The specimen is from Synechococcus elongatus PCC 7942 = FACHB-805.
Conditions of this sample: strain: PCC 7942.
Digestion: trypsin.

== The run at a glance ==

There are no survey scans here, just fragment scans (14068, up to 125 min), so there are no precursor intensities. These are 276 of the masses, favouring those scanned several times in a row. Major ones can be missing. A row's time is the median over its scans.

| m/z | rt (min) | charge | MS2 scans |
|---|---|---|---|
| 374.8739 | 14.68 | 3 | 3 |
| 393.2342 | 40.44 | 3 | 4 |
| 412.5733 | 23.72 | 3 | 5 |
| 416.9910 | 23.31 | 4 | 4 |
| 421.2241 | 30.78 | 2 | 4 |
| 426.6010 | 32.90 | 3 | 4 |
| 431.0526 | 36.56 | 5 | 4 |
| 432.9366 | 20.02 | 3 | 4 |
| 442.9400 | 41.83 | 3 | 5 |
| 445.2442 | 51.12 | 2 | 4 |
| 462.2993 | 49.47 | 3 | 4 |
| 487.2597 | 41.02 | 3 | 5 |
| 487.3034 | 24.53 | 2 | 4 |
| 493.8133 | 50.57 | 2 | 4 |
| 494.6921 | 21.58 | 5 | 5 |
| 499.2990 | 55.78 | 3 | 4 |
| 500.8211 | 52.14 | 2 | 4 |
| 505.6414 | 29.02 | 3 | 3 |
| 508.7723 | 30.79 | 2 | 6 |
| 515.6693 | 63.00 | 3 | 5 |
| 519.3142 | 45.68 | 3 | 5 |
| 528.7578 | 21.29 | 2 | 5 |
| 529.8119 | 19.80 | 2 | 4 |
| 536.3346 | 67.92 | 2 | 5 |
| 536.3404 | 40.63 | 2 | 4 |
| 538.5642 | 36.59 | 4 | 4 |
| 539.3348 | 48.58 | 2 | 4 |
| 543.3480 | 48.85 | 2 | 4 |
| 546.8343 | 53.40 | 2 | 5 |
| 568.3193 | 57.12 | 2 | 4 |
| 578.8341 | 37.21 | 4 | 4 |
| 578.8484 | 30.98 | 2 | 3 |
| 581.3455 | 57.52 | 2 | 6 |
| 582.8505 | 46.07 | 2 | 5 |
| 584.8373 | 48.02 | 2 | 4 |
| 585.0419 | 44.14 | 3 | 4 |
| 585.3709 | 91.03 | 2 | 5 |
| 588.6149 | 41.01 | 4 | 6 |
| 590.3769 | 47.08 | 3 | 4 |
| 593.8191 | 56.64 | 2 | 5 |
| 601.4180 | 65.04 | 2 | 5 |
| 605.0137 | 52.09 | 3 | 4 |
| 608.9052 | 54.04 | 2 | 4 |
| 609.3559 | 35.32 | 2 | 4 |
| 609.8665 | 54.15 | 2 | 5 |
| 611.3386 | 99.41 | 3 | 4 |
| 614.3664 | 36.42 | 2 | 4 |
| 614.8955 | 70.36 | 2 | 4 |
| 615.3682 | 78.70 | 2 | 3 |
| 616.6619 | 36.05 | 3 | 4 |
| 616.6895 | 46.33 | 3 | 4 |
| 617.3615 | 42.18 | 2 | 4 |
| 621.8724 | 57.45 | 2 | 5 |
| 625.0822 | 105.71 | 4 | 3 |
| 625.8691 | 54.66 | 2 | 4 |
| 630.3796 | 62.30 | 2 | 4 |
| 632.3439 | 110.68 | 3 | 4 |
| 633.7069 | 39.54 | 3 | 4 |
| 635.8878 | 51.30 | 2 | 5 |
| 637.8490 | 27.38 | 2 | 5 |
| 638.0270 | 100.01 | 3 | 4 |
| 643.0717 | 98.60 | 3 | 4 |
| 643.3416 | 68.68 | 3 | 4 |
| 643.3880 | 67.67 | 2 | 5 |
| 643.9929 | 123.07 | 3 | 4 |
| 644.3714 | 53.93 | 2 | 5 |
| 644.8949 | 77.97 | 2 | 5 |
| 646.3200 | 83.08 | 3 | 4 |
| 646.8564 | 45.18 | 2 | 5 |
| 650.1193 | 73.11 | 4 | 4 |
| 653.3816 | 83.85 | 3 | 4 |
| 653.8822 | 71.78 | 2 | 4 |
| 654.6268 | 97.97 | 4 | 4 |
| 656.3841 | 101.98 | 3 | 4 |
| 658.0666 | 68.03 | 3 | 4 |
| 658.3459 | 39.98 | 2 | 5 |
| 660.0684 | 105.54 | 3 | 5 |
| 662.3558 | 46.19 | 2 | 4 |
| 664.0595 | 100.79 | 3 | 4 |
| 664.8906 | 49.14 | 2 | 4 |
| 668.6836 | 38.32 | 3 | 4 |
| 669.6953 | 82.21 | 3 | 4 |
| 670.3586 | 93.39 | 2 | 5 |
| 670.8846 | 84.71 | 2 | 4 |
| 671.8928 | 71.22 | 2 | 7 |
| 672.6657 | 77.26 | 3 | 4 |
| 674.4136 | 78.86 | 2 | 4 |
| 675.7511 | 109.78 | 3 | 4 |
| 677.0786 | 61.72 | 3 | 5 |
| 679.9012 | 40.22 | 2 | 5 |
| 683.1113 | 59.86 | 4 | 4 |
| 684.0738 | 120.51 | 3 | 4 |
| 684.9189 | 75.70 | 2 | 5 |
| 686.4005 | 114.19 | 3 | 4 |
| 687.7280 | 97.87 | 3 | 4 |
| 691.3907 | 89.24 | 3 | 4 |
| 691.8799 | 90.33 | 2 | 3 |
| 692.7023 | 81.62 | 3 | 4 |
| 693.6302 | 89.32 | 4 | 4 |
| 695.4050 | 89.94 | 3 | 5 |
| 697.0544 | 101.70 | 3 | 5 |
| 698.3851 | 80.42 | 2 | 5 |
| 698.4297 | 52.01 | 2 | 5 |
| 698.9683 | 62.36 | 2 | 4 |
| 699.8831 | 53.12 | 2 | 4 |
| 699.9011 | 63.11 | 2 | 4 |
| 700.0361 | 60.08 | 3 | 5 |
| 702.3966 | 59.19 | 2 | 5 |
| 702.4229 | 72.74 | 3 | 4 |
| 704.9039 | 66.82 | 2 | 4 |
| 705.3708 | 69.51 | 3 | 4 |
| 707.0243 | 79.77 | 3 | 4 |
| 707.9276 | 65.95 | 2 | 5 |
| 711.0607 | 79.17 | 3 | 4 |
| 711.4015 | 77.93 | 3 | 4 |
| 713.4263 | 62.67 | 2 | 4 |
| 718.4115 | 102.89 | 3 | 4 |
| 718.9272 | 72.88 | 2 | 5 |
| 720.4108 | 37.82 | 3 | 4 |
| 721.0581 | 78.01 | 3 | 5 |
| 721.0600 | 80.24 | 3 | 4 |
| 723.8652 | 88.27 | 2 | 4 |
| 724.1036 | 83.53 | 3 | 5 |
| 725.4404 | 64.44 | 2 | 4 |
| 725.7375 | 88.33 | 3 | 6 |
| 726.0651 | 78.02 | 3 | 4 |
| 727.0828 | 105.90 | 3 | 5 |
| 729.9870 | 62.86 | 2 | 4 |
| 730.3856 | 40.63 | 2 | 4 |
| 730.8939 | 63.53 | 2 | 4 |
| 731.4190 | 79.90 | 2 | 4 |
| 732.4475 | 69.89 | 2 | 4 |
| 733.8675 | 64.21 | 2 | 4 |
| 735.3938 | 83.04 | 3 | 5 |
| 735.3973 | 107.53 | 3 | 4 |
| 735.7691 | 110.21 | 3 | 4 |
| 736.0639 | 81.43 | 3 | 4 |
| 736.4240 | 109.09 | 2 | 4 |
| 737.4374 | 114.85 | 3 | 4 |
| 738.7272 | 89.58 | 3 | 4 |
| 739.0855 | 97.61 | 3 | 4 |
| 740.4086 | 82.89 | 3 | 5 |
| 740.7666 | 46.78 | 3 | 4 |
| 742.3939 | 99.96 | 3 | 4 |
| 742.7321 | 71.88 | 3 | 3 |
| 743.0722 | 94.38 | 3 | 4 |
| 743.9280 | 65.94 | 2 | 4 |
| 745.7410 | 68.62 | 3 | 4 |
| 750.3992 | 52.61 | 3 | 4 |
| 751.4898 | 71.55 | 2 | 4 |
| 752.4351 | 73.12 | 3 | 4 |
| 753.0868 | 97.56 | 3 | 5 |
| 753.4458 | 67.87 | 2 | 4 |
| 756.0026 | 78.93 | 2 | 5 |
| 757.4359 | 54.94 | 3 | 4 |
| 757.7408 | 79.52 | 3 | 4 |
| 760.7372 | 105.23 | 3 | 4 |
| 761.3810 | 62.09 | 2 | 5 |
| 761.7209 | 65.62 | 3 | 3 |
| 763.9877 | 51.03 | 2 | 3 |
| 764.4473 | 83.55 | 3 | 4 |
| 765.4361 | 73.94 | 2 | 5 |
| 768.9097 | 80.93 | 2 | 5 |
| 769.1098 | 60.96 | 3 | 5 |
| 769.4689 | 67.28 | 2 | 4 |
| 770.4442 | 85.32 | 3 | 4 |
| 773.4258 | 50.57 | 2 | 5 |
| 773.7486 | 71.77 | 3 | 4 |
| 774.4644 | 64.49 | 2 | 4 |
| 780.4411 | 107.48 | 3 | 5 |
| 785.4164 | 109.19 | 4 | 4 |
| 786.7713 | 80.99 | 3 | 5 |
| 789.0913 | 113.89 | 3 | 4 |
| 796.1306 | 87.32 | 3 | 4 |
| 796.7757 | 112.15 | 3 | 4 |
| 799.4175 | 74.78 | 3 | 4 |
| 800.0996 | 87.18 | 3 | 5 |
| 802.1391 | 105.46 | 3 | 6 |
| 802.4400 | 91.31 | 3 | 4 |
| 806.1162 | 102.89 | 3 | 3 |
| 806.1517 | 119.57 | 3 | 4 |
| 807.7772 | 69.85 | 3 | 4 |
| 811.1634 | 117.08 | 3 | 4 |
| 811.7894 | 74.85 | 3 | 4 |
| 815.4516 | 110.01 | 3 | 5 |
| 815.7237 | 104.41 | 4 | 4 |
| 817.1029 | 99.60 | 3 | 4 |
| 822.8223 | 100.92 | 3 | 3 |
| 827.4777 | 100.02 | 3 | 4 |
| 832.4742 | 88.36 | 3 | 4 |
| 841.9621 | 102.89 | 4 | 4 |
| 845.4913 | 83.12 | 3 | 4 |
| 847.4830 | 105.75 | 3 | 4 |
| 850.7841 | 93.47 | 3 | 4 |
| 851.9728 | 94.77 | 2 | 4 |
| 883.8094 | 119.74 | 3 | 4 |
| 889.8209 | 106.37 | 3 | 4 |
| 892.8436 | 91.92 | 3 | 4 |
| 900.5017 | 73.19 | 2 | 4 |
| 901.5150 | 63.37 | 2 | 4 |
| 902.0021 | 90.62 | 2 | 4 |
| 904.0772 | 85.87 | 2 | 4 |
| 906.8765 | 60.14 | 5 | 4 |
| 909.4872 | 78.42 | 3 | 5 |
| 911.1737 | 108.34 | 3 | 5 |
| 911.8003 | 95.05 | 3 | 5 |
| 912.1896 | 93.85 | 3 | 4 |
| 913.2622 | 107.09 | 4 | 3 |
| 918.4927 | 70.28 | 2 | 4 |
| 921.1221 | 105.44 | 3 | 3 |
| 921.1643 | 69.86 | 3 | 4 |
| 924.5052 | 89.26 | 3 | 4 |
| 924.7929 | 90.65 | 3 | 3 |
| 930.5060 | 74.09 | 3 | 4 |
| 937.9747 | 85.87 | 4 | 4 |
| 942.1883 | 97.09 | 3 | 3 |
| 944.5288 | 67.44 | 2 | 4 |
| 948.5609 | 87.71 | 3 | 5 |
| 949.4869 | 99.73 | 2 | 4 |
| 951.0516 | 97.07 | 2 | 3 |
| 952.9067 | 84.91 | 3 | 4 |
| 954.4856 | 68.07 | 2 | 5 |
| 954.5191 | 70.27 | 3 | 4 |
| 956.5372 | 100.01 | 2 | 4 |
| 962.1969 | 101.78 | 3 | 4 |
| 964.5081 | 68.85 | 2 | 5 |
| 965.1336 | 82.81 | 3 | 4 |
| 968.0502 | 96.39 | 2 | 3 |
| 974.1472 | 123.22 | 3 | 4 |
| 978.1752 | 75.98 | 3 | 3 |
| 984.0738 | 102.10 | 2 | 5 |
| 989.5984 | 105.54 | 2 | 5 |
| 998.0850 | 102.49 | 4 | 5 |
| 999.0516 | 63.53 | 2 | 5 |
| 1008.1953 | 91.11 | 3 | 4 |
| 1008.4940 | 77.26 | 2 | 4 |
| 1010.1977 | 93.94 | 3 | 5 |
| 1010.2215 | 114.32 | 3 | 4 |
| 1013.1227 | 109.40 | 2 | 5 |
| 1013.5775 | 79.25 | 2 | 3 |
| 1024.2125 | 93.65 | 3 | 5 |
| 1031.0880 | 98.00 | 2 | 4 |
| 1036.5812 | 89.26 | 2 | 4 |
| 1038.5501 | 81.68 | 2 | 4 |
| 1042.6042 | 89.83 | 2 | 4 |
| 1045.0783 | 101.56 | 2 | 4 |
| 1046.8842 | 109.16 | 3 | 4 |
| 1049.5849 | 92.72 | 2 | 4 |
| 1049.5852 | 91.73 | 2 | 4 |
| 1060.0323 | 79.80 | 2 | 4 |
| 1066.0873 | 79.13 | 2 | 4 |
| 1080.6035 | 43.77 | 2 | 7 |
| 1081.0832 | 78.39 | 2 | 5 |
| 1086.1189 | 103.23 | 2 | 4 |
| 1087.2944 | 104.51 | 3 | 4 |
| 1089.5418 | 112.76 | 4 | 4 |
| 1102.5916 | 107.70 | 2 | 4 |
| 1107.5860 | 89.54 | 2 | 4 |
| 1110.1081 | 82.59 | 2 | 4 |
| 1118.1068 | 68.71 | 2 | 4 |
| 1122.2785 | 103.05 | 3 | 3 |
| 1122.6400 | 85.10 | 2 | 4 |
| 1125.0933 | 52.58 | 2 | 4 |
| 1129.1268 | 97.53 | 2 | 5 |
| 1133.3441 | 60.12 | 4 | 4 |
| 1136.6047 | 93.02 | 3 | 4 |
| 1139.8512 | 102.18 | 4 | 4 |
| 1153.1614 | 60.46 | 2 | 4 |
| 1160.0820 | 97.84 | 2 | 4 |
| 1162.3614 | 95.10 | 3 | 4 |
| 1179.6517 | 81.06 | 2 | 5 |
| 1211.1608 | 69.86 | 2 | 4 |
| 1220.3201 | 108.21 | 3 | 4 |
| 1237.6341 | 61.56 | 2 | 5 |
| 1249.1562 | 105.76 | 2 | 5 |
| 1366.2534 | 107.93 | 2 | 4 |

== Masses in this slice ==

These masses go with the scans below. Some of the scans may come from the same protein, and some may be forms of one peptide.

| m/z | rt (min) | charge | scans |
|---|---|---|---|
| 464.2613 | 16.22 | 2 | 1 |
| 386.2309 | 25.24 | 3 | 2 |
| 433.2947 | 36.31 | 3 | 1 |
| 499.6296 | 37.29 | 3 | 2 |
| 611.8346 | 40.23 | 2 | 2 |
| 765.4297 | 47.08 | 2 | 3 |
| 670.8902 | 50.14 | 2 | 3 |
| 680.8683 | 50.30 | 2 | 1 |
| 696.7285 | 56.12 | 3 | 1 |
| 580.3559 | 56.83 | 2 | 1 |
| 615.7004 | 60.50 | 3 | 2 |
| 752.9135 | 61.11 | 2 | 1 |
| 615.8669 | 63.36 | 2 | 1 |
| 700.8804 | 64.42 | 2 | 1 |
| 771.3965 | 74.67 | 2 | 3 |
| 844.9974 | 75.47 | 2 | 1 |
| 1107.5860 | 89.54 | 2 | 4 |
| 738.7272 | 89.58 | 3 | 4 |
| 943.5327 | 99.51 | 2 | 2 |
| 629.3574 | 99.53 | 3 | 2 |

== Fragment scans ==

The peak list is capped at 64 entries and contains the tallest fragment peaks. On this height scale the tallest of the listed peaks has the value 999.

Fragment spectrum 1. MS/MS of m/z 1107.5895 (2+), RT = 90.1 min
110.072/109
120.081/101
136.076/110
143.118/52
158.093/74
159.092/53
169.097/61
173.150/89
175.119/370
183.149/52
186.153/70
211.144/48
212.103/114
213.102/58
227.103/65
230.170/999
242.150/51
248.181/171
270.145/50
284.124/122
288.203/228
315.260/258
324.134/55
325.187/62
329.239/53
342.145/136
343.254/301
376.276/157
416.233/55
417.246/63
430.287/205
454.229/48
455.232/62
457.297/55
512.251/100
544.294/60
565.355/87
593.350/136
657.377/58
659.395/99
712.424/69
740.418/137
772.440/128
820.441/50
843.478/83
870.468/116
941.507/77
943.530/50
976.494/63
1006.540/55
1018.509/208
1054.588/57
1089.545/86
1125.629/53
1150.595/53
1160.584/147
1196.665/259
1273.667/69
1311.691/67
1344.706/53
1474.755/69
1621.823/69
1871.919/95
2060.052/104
Putative peptide: (+229.16)-NHFLAVVGEIEELMVER
ID confidence: 0.60
Lower-ranked matches: none
Annotated peaks: [(110.072, "Imm-H"), (120.081, "Imm-F"), (158.093, "y1-NH3"), (175.119, "y1"), (230.170, "whole tag"), (1018.509, "y8"), (1196.665, "b9")]

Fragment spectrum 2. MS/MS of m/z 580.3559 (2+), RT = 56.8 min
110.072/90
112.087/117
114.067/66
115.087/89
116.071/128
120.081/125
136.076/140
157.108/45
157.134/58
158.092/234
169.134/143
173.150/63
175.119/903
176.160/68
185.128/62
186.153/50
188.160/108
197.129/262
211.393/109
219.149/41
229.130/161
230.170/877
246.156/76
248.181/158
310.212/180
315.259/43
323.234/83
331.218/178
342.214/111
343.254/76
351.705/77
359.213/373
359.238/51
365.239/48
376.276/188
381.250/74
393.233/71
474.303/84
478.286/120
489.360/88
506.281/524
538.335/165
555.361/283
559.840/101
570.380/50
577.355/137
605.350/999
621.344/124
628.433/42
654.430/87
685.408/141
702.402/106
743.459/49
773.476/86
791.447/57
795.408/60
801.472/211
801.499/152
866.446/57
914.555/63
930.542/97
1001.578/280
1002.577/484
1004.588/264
Putative peptide: (+229.16)-EFVPVLAR
ID confidence: 0.99
Lower-ranked matches: none
Annotated peaks: [(112.087, "Imm-R-NH3"), (120.081, "Imm-F"), (157.108, "y1-H2O"), (157.134, "internal-LA-CO"), (158.092, "y1-NH3"), (169.134, "internal-VP-CO"), (175.119, "y1"), (185.128, "internal-LA"), (197.129, "internal-VP"), (229.130, "y2-NH3"), (230.170, "whole tag"), (246.156, "y2"), (310.212, "internal-PVL"), (331.218, "a1"), (342.214, "y3-NH3"), (359.213, "b1"), (359.238, "y3"), (381.250, "internal-PVLA"), (478.286, "a2"), (506.281, "b2"), (538.335, "y5-NH3"), (555.361, "y5"), (577.355, "a3"), (605.350, "b3"), (654.430, "y6"), (702.402, "b4"), (773.476, "a5"), (801.472, "b5"), (801.499, "y7"), (914.555, "b6")]

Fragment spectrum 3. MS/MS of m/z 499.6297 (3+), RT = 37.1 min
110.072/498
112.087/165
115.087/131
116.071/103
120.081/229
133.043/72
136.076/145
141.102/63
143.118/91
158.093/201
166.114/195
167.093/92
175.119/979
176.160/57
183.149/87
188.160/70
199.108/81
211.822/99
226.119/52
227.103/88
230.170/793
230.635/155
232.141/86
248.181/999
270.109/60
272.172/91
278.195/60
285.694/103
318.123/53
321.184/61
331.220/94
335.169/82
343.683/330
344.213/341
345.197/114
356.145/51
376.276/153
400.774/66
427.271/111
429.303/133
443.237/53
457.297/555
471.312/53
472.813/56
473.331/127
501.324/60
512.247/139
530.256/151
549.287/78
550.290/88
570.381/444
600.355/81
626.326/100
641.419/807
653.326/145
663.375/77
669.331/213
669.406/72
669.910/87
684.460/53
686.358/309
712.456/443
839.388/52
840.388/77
Putative peptide: (+229.16)-NILAAVPEERR
ID confidence: 0.99
Lower-ranked matches: none
Annotated peaks: [(112.087, "Imm-R-NH3"), (158.093, "y1-NH3"), (166.114, "y2²⁺"), (175.119, "y1"), (199.108, "internal-PE-CO"), (227.103, "internal-PE"), (230.170, "whole tag"), (230.635, "y3²⁺"), (331.220, "y2"), (335.169, "y5-NH3²⁺"), (343.683, "y5²⁺"), (344.213, "b1"), (356.145, "internal-PEE"), (429.303, "a2"), (443.237, "y3-NH3"), (457.297, "b2"), (512.247, "internal-PEER"), (570.381, "b3"), (641.419, "b4"), (669.331, "y5-NH3"), (684.460, "a5"), (686.358, "y5"), (712.456, "b5")]

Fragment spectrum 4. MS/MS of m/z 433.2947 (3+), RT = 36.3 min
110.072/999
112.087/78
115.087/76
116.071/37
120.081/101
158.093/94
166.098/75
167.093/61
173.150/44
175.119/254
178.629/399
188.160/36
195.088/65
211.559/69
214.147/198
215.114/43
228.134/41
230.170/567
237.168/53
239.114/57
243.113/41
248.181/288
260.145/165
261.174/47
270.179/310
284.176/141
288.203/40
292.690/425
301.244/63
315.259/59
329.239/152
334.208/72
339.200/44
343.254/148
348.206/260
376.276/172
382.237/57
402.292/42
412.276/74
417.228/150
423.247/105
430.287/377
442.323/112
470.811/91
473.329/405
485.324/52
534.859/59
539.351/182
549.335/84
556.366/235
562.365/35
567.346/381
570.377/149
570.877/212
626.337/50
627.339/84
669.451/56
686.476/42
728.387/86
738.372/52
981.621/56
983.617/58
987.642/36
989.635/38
Putative peptide: (+229.16)-VLNLRPK(+229.16)
ID confidence: 0.90
Lower-ranked matches: none
Annotated peaks: [(112.087, "Imm-R-NH3"), (230.170, "whole tag"), (237.168, "y2²⁺"), (301.244, "a1"), (329.239, "b1"), (376.276, "y1"), (442.323, "b2"), (473.329, "y2"), (485.324, "y6²⁺"), (556.366, "b3"), (669.451, "b4")]

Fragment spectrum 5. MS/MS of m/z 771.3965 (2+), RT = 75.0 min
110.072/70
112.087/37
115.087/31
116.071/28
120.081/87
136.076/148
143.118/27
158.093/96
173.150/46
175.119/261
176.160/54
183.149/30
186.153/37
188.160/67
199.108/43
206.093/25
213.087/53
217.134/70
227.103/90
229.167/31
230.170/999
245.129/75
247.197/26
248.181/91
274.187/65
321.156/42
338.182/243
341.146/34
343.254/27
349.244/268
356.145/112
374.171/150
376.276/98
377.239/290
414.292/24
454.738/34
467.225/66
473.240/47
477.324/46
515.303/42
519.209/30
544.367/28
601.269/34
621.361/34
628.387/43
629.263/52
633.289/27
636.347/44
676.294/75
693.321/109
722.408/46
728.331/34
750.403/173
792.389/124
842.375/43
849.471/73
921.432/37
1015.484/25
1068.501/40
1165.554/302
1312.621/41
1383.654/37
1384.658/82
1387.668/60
Putative peptide: (+229.16)-FPFEVPEEYR
ID confidence: 0.99
Lower-ranked matches: none
Annotated peaks: [(112.087, "Imm-R-NH3"), (120.081, "Imm-F"), (136.076, "Imm-Y"), (158.093, "y1-NH3"), (175.119, "y1"), (199.108, "internal-PE-CO"), (217.134, "internal-PF-CO"), (227.103, "internal-PE"), (230.170, "whole tag"), (245.129, "internal-PF"), (321.156, "y2-NH3"), (338.182, "y2"), (349.244, "a1"), (356.145, "internal-PEE"), (374.171, "internal-PFE"), (377.239, "b1"), (467.225, "y3"), (473.240, "internal-PFEV"), (519.209, "internal-PEEY"), (621.361, "b3"), (676.294, "y5-NH3"), (693.321, "y5"), (722.408, "a4"), (750.403, "b4"), (792.389, "y6"), (849.471, "b5"), (921.432, "y7"), (1068.501, "y8"), (1165.554, "y9")]

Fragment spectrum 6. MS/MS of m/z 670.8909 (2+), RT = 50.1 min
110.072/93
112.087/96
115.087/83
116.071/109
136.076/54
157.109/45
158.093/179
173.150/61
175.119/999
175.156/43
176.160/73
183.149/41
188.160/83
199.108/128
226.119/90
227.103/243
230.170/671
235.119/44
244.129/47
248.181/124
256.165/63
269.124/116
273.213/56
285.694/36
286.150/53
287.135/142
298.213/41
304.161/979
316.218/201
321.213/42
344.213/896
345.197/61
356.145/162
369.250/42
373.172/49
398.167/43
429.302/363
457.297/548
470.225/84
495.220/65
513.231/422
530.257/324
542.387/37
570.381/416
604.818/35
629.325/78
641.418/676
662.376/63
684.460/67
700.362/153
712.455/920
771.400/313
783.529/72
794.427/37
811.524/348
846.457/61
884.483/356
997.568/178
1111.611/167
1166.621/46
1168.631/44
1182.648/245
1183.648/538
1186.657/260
Against scan 3, this peptide measures about 156.10 Da lighter. The peaks in common include that scan's b1, b2, b3, b4, b5 and y1. Moved by the same mass: scan 3's y5 to 530.257 (y4 here).
Putative peptide: (+229.16)-NILAAVPEER
ID confidence: 0.99
Lower-ranked matches: none
Annotated peaks: [(112.087, "Imm-R-NH3"), (157.109, "y1-H2O"), (158.093, "y1-NH3"), (175.119, "y1"), (199.108, "internal-PE-CO"), (227.103, "internal-PE"), (230.170, "whole tag"), (256.165, "internal-LAA"), (286.150, "y2-H2O"), (287.135, "y2-NH3"), (298.213, "internal-ILA"), (304.161, "y2"), (316.218, "a1"), (344.213, "b1"), (356.145, "internal-PEE"), (369.250, "internal-ILAA"), (429.302, "a2"), (457.297, "b2"), (513.231, "y4-NH3"), (530.257, "y4"), (542.387, "a3"), (570.381, "b3"), (629.325, "y5"), (641.418, "b4"), (662.376, "precursor-NH3²⁺"), (684.460, "a5"), (700.362, "y6"), (712.455, "b5"), (771.400, "y7"), (783.529, "a6"), (811.524, "b6"), (884.483, "y8"), (997.568, "y9")]

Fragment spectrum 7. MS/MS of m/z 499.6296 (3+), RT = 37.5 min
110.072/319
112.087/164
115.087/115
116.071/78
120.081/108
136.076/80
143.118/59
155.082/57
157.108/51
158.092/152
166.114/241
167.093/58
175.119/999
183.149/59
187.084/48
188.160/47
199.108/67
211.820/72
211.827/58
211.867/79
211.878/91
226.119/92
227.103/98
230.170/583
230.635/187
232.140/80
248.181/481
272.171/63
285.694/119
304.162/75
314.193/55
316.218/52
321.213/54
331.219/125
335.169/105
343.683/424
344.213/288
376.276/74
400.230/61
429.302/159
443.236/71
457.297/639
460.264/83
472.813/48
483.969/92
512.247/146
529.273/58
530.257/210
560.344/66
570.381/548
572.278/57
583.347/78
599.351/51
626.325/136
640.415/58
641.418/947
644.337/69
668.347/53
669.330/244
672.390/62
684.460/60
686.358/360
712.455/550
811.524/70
The same precursor as scan 3 and at about the same time. Recurring here: scan 3's b4, b5, y1, y2, y2²⁺, y3²⁺, y5 and y5²⁺.
Putative peptide: (+229.16)-NILAAVPEERR
ID confidence: 0.99
Lower-ranked matches: none
Annotated peaks: [(112.087, "Imm-R-NH3"), (157.108, "y1-H2O"), (158.092, "y1-NH3"), (166.114, "y2²⁺"), (175.119, "y1"), (199.108, "internal-PE-CO"), (227.103, "internal-PE"), (230.170, "whole tag"), (230.635, "y3²⁺"), (314.193, "y2-NH3"), (316.218, "a1"), (331.219, "y2"), (335.169, "y5-NH3²⁺"), (343.683, "y5²⁺"), (344.213, "b1"), (429.302, "a2"), (443.236, "y3-NH3"), (457.297, "b2"), (460.264, "y3"), (512.247, "internal-PEER"), (570.381, "b3"), (572.278, "y4-NH3"), (641.418, "b4"), (668.347, "y5-H2O"), (669.330, "y5-NH3"), (684.460, "a5"), (686.358, "y5"), (712.455, "b5"), (811.524, "b6")]

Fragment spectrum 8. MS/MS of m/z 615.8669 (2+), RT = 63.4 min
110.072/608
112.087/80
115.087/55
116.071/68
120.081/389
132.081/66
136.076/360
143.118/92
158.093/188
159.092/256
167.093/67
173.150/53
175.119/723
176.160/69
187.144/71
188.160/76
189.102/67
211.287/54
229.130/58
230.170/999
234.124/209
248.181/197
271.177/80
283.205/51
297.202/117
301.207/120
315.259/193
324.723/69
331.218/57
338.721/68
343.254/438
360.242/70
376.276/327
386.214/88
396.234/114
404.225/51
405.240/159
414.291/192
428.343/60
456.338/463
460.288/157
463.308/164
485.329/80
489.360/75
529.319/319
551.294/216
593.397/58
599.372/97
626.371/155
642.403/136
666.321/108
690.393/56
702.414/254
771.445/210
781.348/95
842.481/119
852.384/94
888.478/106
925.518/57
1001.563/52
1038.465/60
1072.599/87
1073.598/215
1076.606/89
Putative peptide: (+229.16)-LADLEATLR
ID confidence: 0.99
Lower-ranked matches: none
Annotated peaks: [(112.087, "Imm-R-NH3"), (158.093, "y1-NH3"), (175.119, "y1"), (230.170, "whole tag"), (271.177, "y2-NH3"), (315.259, "a1"), (343.254, "b1"), (414.291, "b2"), (460.288, "y4"), (529.319, "b3"), (642.403, "b4"), (702.414, "y6"), (771.445, "b5"), (842.481, "b6"), (888.478, "y8"), (925.518, "b7-H2O")]
Another precursor seems to contribute: (+229.16)-LLHTDWADDFSAAR/3 at m/z 616.31, with y4 404.225, b2 456.338, y5 551.294, b3 593.397, y6 666.321, y7 781.348, y8 852.384, y9 1038.465

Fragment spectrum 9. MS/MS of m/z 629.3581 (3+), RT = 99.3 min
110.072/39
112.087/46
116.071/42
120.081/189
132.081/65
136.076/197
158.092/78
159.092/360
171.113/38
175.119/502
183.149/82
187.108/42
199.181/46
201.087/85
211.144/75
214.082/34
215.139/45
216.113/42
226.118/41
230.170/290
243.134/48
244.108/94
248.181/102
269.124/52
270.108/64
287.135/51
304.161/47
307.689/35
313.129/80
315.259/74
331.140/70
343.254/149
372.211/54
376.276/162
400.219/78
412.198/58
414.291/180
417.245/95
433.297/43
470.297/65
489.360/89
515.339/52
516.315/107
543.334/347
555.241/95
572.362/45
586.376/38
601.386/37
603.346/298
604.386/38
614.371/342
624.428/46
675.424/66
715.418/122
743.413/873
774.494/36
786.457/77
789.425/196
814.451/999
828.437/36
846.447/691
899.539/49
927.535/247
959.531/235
Putative peptide: (+229.16)-LAEAEALLGWSVLER
ID confidence: 0.99
Lower-ranked matches: none
Annotated peaks: [(112.087, "Imm-R-NH3"), (158.092, "y1-NH3"), (159.092, "Imm-W"), (171.113, "internal-LG"), (175.119, "y1"), (187.108, "internal-SV"), (201.087, "internal-AE"), (215.139, "internal-LE-CO"), (216.113, "internal-GW-CO"), (230.170, "whole tag"), (243.134, "internal-LE"), (244.108, "internal-GW"), (287.135, "y2-NH3"), (304.161, "y2"), (313.129, "internal-GWS-H2O"), (315.259, "a1"), (331.140, "internal-GWS"), (343.254, "b1"), (400.219, "y3-NH3"), (414.291, "b2"), (417.245, "y3"), (515.339, "a3"), (516.315, "y4"), (543.334, "b3"), (586.376, "a4"), (603.346, "y5"), (614.371, "b4"), (715.418, "a5"), (743.413, "b5"), (786.457, "a6"), (789.425, "y6"), (814.451, "b6"), (828.437, "y7-H2O"), (846.447, "y7"), (899.539, "a7"), (927.535, "b7"), (959.531, "y8")]

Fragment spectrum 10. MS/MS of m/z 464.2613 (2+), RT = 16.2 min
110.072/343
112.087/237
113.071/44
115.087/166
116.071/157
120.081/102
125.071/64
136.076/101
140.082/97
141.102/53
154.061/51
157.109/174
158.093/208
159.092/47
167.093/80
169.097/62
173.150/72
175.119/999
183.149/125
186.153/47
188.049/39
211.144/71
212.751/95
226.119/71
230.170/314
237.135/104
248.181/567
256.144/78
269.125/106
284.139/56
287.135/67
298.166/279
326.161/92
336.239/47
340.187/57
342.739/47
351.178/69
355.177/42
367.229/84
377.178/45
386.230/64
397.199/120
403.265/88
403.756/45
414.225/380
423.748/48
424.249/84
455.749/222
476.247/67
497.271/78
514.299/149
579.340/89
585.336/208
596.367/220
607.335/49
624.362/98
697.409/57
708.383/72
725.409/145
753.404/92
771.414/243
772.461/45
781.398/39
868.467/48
Putative peptide: RWAPIER
ID confidence: 0.99
Lower-ranked matches: none
Annotated peaks: [(112.087, "Imm-R-NH3"), (157.109, "y1-H2O"), (158.093, "y1-NH3"), (159.092, "Imm-W"), (175.119, "y1"), (256.144, "b4²⁺"), (287.135, "y2-NH3"), (326.161, "b2-NH3"), (340.187, "internal-PIE"), (355.177, "internal-WAP"), (386.230, "a3"), (397.199, "b3-NH3"), (414.225, "b3"), (455.749, "precursor-NH3²⁺"), (497.271, "y4-NH3"), (514.299, "y4"), (585.336, "y5"), (596.367, "a5"), (607.335, "b5-NH3"), (624.362, "b5"), (725.409, "a6"), (753.404, "b6"), (771.414, "y6")]

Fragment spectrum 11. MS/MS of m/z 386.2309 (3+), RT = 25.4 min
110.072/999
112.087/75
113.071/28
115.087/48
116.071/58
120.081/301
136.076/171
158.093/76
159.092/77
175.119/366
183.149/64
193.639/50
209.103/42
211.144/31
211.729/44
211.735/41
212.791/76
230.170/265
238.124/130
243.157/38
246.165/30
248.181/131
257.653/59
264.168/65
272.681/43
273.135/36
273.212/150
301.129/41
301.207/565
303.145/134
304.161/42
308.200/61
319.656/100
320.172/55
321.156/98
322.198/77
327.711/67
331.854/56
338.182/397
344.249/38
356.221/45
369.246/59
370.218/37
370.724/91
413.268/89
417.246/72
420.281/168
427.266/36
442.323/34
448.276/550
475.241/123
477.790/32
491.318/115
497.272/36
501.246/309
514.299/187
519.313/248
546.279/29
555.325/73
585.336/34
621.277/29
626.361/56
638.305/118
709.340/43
Relative to scan 10, the neutral mass is about 229.16 Da heavier. Shared peaks include that scan's y1, y4 and y5. Moved by the same mass, divided by the ion's charge: scan 10's b4²⁺ to 370.724.
Putative peptide: (+229.16)-RWAPIER
ID confidence: 0.99
Lower-ranked matches: none
Annotated peaks: [(112.087, "Imm-R-NH3"), (158.093, "y1-NH3"), (159.092, "Imm-W"), (175.119, "y1"), (193.639, "b1²⁺"), (230.170, "whole tag"), (257.653, "y4²⁺"), (304.161, "y2"), (322.198, "b3²⁺"), (370.724, "b4²⁺"), (417.246, "y3"), (427.266, "b5²⁺"), (497.272, "y4-NH3"), (514.299, "y4"), (555.325, "b2-NH3"), (585.336, "y5"), (626.361, "b3-NH3")]
Another precursor seems to contribute: (+229.16)-AFAHYRY/3 at m/z 386.21, with y2 338.182, b2 448.276, y3 501.246, b3 519.313, y4 638.305, y5 709.340

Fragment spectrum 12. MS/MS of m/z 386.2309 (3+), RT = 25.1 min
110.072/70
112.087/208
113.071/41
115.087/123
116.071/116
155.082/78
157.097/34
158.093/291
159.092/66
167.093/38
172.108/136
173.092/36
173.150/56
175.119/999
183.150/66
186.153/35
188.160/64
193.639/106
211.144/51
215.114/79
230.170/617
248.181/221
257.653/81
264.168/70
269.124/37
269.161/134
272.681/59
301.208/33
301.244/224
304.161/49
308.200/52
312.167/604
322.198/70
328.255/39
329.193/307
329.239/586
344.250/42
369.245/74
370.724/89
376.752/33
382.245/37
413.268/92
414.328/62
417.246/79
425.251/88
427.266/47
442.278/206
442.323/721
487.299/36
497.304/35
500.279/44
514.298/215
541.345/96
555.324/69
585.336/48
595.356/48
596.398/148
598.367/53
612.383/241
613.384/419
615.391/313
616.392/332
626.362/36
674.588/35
Same precursor as scan 11 and at about the same time. Shared peaks include that scan's b4²⁺, b5²⁺, y1, y2, y3, y4, y4²⁺ and y5.
Putative peptide: (+229.16)-RWAPIER
ID confidence: 0.99
Lower-ranked matches: none
Annotated peaks: [(112.087, "Imm-R-NH3"), (158.093, "y1-NH3"), (159.092, "Imm-W"), (175.119, "y1"), (193.639, "b1²⁺"), (230.170, "whole tag"), (257.653, "y4²⁺"), (304.161, "y2"), (322.198, "b3²⁺"), (370.724, "b4²⁺"), (417.246, "y3"), (427.266, "b5²⁺"), (514.298, "y4"), (555.324, "b2-NH3"), (585.336, "y5"), (615.391, "a3"), (626.362, "b3-NH3")]

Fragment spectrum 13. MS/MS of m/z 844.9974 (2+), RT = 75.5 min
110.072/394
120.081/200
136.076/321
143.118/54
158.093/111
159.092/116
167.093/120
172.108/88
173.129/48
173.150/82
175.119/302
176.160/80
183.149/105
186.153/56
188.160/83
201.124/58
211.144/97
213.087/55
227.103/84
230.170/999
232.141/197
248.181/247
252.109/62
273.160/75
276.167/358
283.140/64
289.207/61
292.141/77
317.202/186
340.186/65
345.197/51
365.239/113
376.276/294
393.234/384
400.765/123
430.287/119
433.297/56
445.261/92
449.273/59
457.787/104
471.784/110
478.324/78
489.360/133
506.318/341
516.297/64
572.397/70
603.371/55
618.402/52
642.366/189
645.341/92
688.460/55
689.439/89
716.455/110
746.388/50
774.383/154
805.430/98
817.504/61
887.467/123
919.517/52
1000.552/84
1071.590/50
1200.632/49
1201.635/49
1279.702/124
Putative peptide: (+229.16)-SQAEELLAELK(+229.16)
ID confidence: 0.99
Lower-ranked matches: none
Annotated peaks: [(230.170, "whole tag"), (289.207, "a1"), (317.202, "b1"), (376.276, "y1"), (445.261, "b2"), (489.360, "y2"), (516.297, "b3"), (618.402, "y3"), (645.341, "b4"), (689.439, "y4"), (746.388, "a5"), (774.383, "b5"), (887.467, "b6"), (1000.552, "b7"), (1071.590, "b8"), (1200.632, "b9"), (1201.635, "b9+i")]

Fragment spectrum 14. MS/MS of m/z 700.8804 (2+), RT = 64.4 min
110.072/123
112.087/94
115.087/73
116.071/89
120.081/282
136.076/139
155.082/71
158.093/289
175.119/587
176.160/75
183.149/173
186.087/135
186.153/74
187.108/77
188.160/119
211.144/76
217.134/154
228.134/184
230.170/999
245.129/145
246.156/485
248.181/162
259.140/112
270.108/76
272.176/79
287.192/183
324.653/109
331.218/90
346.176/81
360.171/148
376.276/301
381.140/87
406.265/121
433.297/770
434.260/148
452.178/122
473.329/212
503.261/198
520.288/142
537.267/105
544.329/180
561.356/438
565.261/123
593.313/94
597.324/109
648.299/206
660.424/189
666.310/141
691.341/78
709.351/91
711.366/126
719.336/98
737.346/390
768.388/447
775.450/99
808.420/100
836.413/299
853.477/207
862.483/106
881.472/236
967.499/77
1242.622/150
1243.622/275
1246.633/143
Putative peptide: (+229.16)-GFYNGLPFTR
ID confidence: 0.99
Lower-ranked matches: none
Annotated peaks: [(112.087, "Imm-R-NH3"), (120.081, "Imm-F"), (136.076, "Imm-Y"), (158.093, "y1-NH3"), (175.119, "y1"), (230.170, "whole tag"), (259.140, "y2-NH3"), (287.192, "b1"), (346.176, "internal-PFT"), (406.265, "a2"), (434.260, "b2"), (503.261, "y4-NH3"), (520.288, "y4"), (597.324, "b3"), (711.366, "b4"), (768.388, "b5"), (853.477, "a6"), (881.472, "b6"), (967.499, "y8")]

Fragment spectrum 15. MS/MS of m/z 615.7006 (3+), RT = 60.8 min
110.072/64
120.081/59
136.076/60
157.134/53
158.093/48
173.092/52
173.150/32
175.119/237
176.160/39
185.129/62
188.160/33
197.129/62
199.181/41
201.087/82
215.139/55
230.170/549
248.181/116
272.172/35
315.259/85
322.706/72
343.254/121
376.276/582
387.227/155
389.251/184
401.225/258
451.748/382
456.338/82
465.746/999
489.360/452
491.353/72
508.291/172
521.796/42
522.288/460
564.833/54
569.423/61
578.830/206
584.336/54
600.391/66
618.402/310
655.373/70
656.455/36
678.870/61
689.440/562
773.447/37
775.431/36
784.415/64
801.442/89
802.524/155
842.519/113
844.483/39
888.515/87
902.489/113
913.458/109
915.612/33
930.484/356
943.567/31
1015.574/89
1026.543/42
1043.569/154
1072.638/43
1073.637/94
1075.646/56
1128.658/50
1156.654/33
Against scan 13, this peptide measures about 156.10 Da heavier. Shared peaks include scan 13's y1, y2, y3 and y4. Shifted by that mass: that scan's b4 to 801.442 (b5 here), b5 to 930.484 (b6 here), b6 to 1043.569 (b7 here), b7 to 1156.654 (b8 here).
Putative peptide: (+229.16)-RSQAEELLAELK(+229.16)
ID confidence: 0.99
Lower-ranked matches: none
Annotated peaks: [(157.134, "internal-LA-CO"), (173.092, "internal-AE-CO"), (185.129, "internal-LA"), (201.087, "internal-AE"), (230.170, "whole tag"), (376.276, "y1"), (401.225, "b5²⁺"), (465.746, "b6²⁺"), (489.360, "y2"), (522.288, "b7²⁺"), (578.830, "b8²⁺"), (584.336, "b3-NH3"), (600.391, "y3-H2O"), (618.402, "y3"), (655.373, "b4-NH3"), (678.870, "b10²⁺"), (689.440, "y4"), (773.447, "a5"), (784.415, "b5-NH3"), (801.442, "b5"), (802.524, "y5"), (902.489, "a6"), (913.458, "b6-NH3"), (915.612, "y6"), (930.484, "b6"), (1015.574, "a7"), (1026.543, "b7-NH3"), (1043.569, "b7"), (1128.658, "a8"), (1156.654, "b8")]
Another precursor seems to contribute: (+229.16)-ILLSADTLR/2 at m/z 615.88, with y1 175.119, y3 389.251, b2 456.338, b3 569.423, b4 656.455, y7 775.431, b6 842.519, y8 888.515, b7 943.567

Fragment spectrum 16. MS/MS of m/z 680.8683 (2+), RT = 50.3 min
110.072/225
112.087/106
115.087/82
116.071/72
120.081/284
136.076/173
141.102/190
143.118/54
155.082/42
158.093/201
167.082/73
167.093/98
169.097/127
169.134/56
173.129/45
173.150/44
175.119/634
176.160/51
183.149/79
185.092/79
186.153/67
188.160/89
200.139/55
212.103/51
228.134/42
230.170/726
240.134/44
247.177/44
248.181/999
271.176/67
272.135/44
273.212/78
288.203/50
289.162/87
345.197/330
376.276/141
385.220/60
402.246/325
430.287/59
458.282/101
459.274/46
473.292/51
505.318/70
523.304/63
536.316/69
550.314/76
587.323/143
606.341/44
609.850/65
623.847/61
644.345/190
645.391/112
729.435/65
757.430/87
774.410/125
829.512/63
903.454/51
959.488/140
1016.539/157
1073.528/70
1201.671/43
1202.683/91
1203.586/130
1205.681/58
Putative peptide: (+229.16)-DIEGLSDNLR
ID confidence: 0.99
Lower-ranked matches: none
Annotated peaks: [(112.087, "Imm-R-NH3"), (158.093, "y1-NH3"), (175.119, "y1"), (230.170, "whole tag"), (271.176, "y2-NH3"), (288.203, "y2"), (345.197, "b1"), (385.220, "y3-NH3"), (402.246, "y3"), (430.287, "a2"), (458.282, "b2"), (587.323, "b3"), (644.345, "b4"), (729.435, "a5"), (757.430, "b5"), (774.410, "y7"), (903.454, "y8"), (959.488, "b7"), (1016.539, "y9"), (1073.528, "b8")]

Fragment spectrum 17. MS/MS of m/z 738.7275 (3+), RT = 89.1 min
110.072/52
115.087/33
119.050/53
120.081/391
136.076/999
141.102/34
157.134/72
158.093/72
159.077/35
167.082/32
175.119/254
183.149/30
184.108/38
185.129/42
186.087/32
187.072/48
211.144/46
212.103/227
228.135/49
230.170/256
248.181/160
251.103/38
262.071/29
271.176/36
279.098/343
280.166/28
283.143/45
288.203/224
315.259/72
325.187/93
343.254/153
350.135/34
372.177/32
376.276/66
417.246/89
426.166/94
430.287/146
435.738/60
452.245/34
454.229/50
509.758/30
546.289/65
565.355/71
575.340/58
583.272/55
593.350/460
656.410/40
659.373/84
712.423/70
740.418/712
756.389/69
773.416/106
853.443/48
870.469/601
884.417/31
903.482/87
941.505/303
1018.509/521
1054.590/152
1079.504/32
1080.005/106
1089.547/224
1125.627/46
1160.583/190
Putative peptide: (+229.16)-NHFLAVVGEIEELMVER
ID confidence: 0.35
Lower-ranked matches: (+229.16)-DPVSPPNPNITSGFHLHR, probability 0.10
Annotated peaks for the first candidate: [(110.072, "Imm-H"), (120.081, "Imm-F"), (158.093, "y1-NH3"), (175.119, "y1"), (230.170, "whole tag"), (509.758, "y8²⁺"), (1018.509, "y8")]

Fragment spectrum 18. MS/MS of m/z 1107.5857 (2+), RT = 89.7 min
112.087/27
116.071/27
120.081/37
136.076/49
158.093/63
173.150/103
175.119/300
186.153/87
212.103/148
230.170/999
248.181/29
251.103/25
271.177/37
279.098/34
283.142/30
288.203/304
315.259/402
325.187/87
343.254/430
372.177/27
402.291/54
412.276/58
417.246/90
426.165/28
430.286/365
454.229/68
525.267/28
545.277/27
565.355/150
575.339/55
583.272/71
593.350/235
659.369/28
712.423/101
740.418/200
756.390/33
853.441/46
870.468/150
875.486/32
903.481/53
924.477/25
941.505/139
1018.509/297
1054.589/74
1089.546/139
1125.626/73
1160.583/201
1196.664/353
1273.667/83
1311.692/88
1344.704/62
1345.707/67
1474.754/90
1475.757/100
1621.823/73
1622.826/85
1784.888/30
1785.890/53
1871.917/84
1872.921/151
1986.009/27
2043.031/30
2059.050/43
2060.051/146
Putative peptide: (+229.16)-NHFLAVVGEIEELMVER
ID confidence: 0.45
Lower-ranked matches: (+229.16)-DPVSPPNPNITSGFHLHR, probability 0.15
Annotated peaks for the first candidate: [(112.087, "Imm-R-NH3"), (120.081, "Imm-F"), (158.093, "y1-NH3"), (175.119, "y1"), (230.170, "whole tag"), (1018.509, "y8"), (1196.664, "b9")]

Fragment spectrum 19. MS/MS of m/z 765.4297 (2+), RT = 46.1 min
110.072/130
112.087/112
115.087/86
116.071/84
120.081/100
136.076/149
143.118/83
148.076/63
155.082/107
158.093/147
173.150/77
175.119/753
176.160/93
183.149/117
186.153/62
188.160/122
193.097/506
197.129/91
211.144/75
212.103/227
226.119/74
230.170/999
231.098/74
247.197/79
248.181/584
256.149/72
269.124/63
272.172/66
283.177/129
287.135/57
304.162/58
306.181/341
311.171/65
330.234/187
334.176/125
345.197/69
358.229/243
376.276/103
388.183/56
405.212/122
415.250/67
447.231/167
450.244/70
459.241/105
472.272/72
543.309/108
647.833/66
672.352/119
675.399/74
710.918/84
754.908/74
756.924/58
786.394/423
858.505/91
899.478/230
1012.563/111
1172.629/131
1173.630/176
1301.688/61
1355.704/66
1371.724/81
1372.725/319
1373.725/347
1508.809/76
Putative peptide: (+229.16)-QGGAENLLLTER
ID confidence: 0.99
Lower-ranked matches: none
Annotated peaks: [(112.087, "Imm-R-NH3"), (158.093, "y1-NH3"), (175.119, "y1"), (230.170, "whole tag"), (287.135, "y2-NH3"), (304.162, "y2"), (330.234, "a1"), (358.229, "b1"), (388.183, "y3-NH3"), (405.212, "y3"), (415.250, "b2"), (472.272, "b3"), (543.309, "b4"), (672.352, "b5"), (786.394, "b6"), (858.505, "y7"), (899.478, "b7"), (1012.563, "b8"), (1172.629, "y11"), (1173.630, "y11+i")]

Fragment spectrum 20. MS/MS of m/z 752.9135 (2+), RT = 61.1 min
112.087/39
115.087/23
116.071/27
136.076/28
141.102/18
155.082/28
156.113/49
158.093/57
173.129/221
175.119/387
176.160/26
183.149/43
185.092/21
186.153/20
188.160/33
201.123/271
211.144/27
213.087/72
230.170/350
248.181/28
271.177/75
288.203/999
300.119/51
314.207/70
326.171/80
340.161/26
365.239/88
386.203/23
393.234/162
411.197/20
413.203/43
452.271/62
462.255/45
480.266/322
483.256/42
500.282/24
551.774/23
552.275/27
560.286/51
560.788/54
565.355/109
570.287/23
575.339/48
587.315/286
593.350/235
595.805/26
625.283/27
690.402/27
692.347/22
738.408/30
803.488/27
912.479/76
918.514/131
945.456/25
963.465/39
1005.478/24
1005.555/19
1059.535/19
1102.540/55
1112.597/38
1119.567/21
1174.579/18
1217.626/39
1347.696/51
Putative peptide: (+229.16)-YSLPIDSPDIR
ID confidence: 0.99
Lower-ranked matches: none
Annotated peaks: [(112.087, "Imm-R-NH3"), (136.076, "Imm-Y"), (158.093, "y1-NH3"), (173.129, "internal-SL-CO"), (175.119, "y1"), (183.149, "internal-LP-CO"), (185.092, "internal-SP"), (201.123, "internal-SL"), (211.144, "internal-LP"), (213.087, "internal-PD"), (230.170, "whole tag"), (271.177, "y2-NH3"), (288.203, "y2"), (300.119, "internal-DSP"), (326.171, "internal-PID"), (365.239, "a1"), (386.203, "y3-NH3"), (393.234, "b1"), (413.203, "internal-PIDS"), (452.271, "a2"), (462.255, "b2-H2O"), (480.266, "b2"), (483.256, "y4-NH3"), (500.282, "y4"), (565.355, "a3"), (570.287, "y5-NH3"), (575.339, "b3-H2O"), (587.315, "y5"), (593.350, "b3"), (625.283, "internal-PIDSPD"), (690.402, "b4"), (803.488, "b5"), (912.479, "y8"), (918.514, "b6"), (1005.555, "b7"), (1112.597, "y10"), (1217.626, "b9")]

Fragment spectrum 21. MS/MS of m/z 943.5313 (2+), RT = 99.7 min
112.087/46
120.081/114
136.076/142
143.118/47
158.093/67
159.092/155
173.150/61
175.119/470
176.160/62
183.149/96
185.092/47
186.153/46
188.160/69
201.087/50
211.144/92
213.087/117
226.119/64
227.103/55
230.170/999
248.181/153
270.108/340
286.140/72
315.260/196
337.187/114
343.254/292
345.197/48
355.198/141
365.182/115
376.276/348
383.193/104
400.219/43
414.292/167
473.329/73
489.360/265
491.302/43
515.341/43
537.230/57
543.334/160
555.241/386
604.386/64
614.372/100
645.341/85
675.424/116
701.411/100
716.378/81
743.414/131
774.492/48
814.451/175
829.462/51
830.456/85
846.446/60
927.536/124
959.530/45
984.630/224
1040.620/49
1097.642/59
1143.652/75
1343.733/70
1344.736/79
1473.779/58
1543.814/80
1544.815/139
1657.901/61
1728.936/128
The same neutral mass as scan 9, in a different charge state and at about the same time. The peaks in common include that scan's b3, b4, b5, b6, b7, y1, y7 and y8.
Putative peptide: (+229.16)-LAEAEALLGWSVLER
ID confidence: 0.99
Lower-ranked matches: none
Annotated peaks: [(112.087, "Imm-R-NH3"), (158.093, "y1-NH3"), (159.092, "Imm-W"), (175.119, "y1"), (230.170, "whole tag"), (315.260, "a1"), (343.254, "b1"), (400.219, "y3-NH3"), (414.292, "b2"), (515.341, "a3"), (543.334, "b3"), (614.372, "b4"), (743.414, "b5"), (814.451, "b6"), (846.446, "y7"), (927.536, "b7"), (959.530, "y8"), (1040.620, "b8"), (1097.642, "b9"), (1143.652, "y10"), (1343.733, "y12"), (1344.736, "y12+i"), (1543.814, "y14"), (1544.815, "y14+i")]

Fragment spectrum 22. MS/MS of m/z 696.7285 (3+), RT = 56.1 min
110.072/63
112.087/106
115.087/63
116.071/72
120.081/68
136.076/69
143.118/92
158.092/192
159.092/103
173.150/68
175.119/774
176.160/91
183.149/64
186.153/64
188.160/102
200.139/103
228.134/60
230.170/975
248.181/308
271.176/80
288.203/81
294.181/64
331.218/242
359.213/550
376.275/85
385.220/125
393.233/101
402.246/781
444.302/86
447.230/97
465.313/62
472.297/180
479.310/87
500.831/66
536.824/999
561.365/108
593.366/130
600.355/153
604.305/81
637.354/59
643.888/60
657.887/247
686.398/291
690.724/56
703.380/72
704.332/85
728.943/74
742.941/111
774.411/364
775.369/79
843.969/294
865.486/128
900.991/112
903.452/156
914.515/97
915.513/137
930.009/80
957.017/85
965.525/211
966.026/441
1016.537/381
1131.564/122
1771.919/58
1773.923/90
Compared with scan 16, the neutral mass is about 727.44 Da heavier. The peaks in common include that scan's y1, y2, y3, y7, y8 and y9.
Putative peptide: (+229.16)-EIQK(+229.16)DIEGLSDNLR
ID confidence: 0.99
Lower-ranked matches: none
Annotated peaks: [(112.087, "Imm-R-NH3"), (158.092, "y1-NH3"), (175.119, "y1"), (200.139, "internal-NL-CO"), (228.134, "internal-NL"), (230.170, "whole tag"), (271.176, "y2-NH3"), (288.203, "y2"), (331.218, "a1"), (359.213, "b1"), (385.220, "y3-NH3"), (402.246, "y3"), (444.302, "a2"), (472.297, "b2"), (479.310, "b4²⁺"), (536.824, "b5²⁺"), (593.366, "b6²⁺"), (600.355, "b3"), (604.305, "y5"), (657.887, "b7²⁺"), (686.398, "b8²⁺"), (690.724, "precursor-H2O³⁺"), (742.941, "b9²⁺"), (774.411, "y7"), (843.969, "b11²⁺"), (865.486, "y13²⁺"), (900.991, "b12²⁺"), (903.452, "y8"), (1016.537, "y9"), (1131.564, "y10")]

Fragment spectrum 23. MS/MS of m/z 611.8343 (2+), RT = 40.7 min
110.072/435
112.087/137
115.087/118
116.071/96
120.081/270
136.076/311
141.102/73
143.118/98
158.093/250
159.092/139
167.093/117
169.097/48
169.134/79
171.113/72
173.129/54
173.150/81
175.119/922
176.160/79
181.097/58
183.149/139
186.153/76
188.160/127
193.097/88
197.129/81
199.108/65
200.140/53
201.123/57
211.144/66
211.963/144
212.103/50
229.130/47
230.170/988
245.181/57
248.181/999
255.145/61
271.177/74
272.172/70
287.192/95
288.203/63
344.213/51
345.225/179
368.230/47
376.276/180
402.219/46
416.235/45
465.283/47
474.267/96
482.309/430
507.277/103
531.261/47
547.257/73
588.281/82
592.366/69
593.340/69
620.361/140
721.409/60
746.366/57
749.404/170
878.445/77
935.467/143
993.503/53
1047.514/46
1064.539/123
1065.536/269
Putative peptide: (+229.16)-GYGLEEGLR
ID confidence: 0.99
Lower-ranked matches: none
Annotated peaks: [(112.087, "Imm-R-NH3"), (136.076, "Imm-Y"), (158.093, "y1-NH3"), (175.119, "y1"), (230.170, "whole tag"), (271.177, "y2-NH3"), (287.192, "b1"), (288.203, "y2"), (345.225, "y3"), (474.267, "y4"), (507.277, "b3"), (592.366, "a4"), (620.361, "b4"), (721.409, "a5"), (749.404, "b5"), (878.445, "b6"), (935.467, "b7")]

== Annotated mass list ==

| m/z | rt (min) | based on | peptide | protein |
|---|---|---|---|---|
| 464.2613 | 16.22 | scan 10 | RWAPIER | peptidylprolyl isomerase (Q54759) |
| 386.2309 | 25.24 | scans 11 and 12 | (+229.16)-RWAPIER | peptidylprolyl isomerase (Q54759) |
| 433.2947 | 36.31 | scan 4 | (+229.16)-VLNLRPK(+229.16) | peptidylprolyl isomerase (Q54759) |
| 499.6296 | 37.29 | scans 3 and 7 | (+229.16)-NILAAVPEERR | peptidylprolyl isomerase (Q54759) |
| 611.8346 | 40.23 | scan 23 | (+229.16)-GYGLEEGLR | kdsA |
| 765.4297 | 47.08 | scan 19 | (+229.16)-QGGAENLLLTER | kdsA |
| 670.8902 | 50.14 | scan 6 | (+229.16)-NILAAVPEER | peptidylprolyl isomerase (Q54759) |
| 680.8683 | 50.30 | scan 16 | (+229.16)-DIEGLSDNLR | peptidylprolyl isomerase (Q54759) |
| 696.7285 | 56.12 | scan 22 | (+229.16)-EIQK(+229.16)DIEGLSDNLR | peptidylprolyl isomerase (Q54759) |
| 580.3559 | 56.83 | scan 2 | (+229.16)-EFVPVLAR | kdsA |
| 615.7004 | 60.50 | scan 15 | (+229.16)-RSQAEELLAELK(+229.16) | peptidylprolyl isomerase (Q54759) |
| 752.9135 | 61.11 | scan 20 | (+229.16)-YSLPIDSPDIR | peptidylprolyl isomerase (Q54759) |
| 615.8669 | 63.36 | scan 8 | (+229.16)-LADLEATLR | kdsA |
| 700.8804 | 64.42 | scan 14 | (+229.16)-GFYNGLPFTR | peptidylprolyl isomerase (Q54759) |
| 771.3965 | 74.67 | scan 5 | (+229.16)-FPFEVPEEYR | peptidylprolyl isomerase (Q54759) |
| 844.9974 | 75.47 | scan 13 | (+229.16)-SQAEELLAELK(+229.16) | peptidylprolyl isomerase (Q54759) |
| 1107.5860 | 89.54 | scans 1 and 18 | (+229.16)-NHFLAVVGEIEELMVER (uncertain) | peptidylprolyl isomerase (Q54759), if the peptide is right |
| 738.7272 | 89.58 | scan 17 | (+229.16)-NHFLAVVGEIEELMVER (only a guess) | peptidylprolyl isomerase (Q54759), if the peptide is right |
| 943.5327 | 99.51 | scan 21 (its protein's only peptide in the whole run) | (+229.16)-LAEAEALLGWSVLER | Malonyl CoA-acyl carrier protein transacylase (Q31N83) (rests on one peptide) |
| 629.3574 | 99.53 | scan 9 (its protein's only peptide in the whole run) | (+229.16)-LAEAEALLGWSVLER | Malonyl CoA-acyl carrier protein transacylase (Q31N83) (rests on one peptide) |

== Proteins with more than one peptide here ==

- Scans 2, 8, 19 and 23: 4 peptides of 2-dehydro-3-deoxyphosphooctonate aldolase (kdsA, Q31KV0). These scans cover residues 75-83, 161-172, 221-228 and 259-267 of its 284 residues.
- Scans 3, 4, 5, 6, 7, 10, 11, 12, 13, 14, 15, 16, 20 and 22: 11 peptides of peptidylprolyl isomerase (Q54759). These scans cover residues 63-87, 90-96, 104-132, 172-181 and 224-233 of its 376 residues. Scans 1, 17 and 18 may belong here too.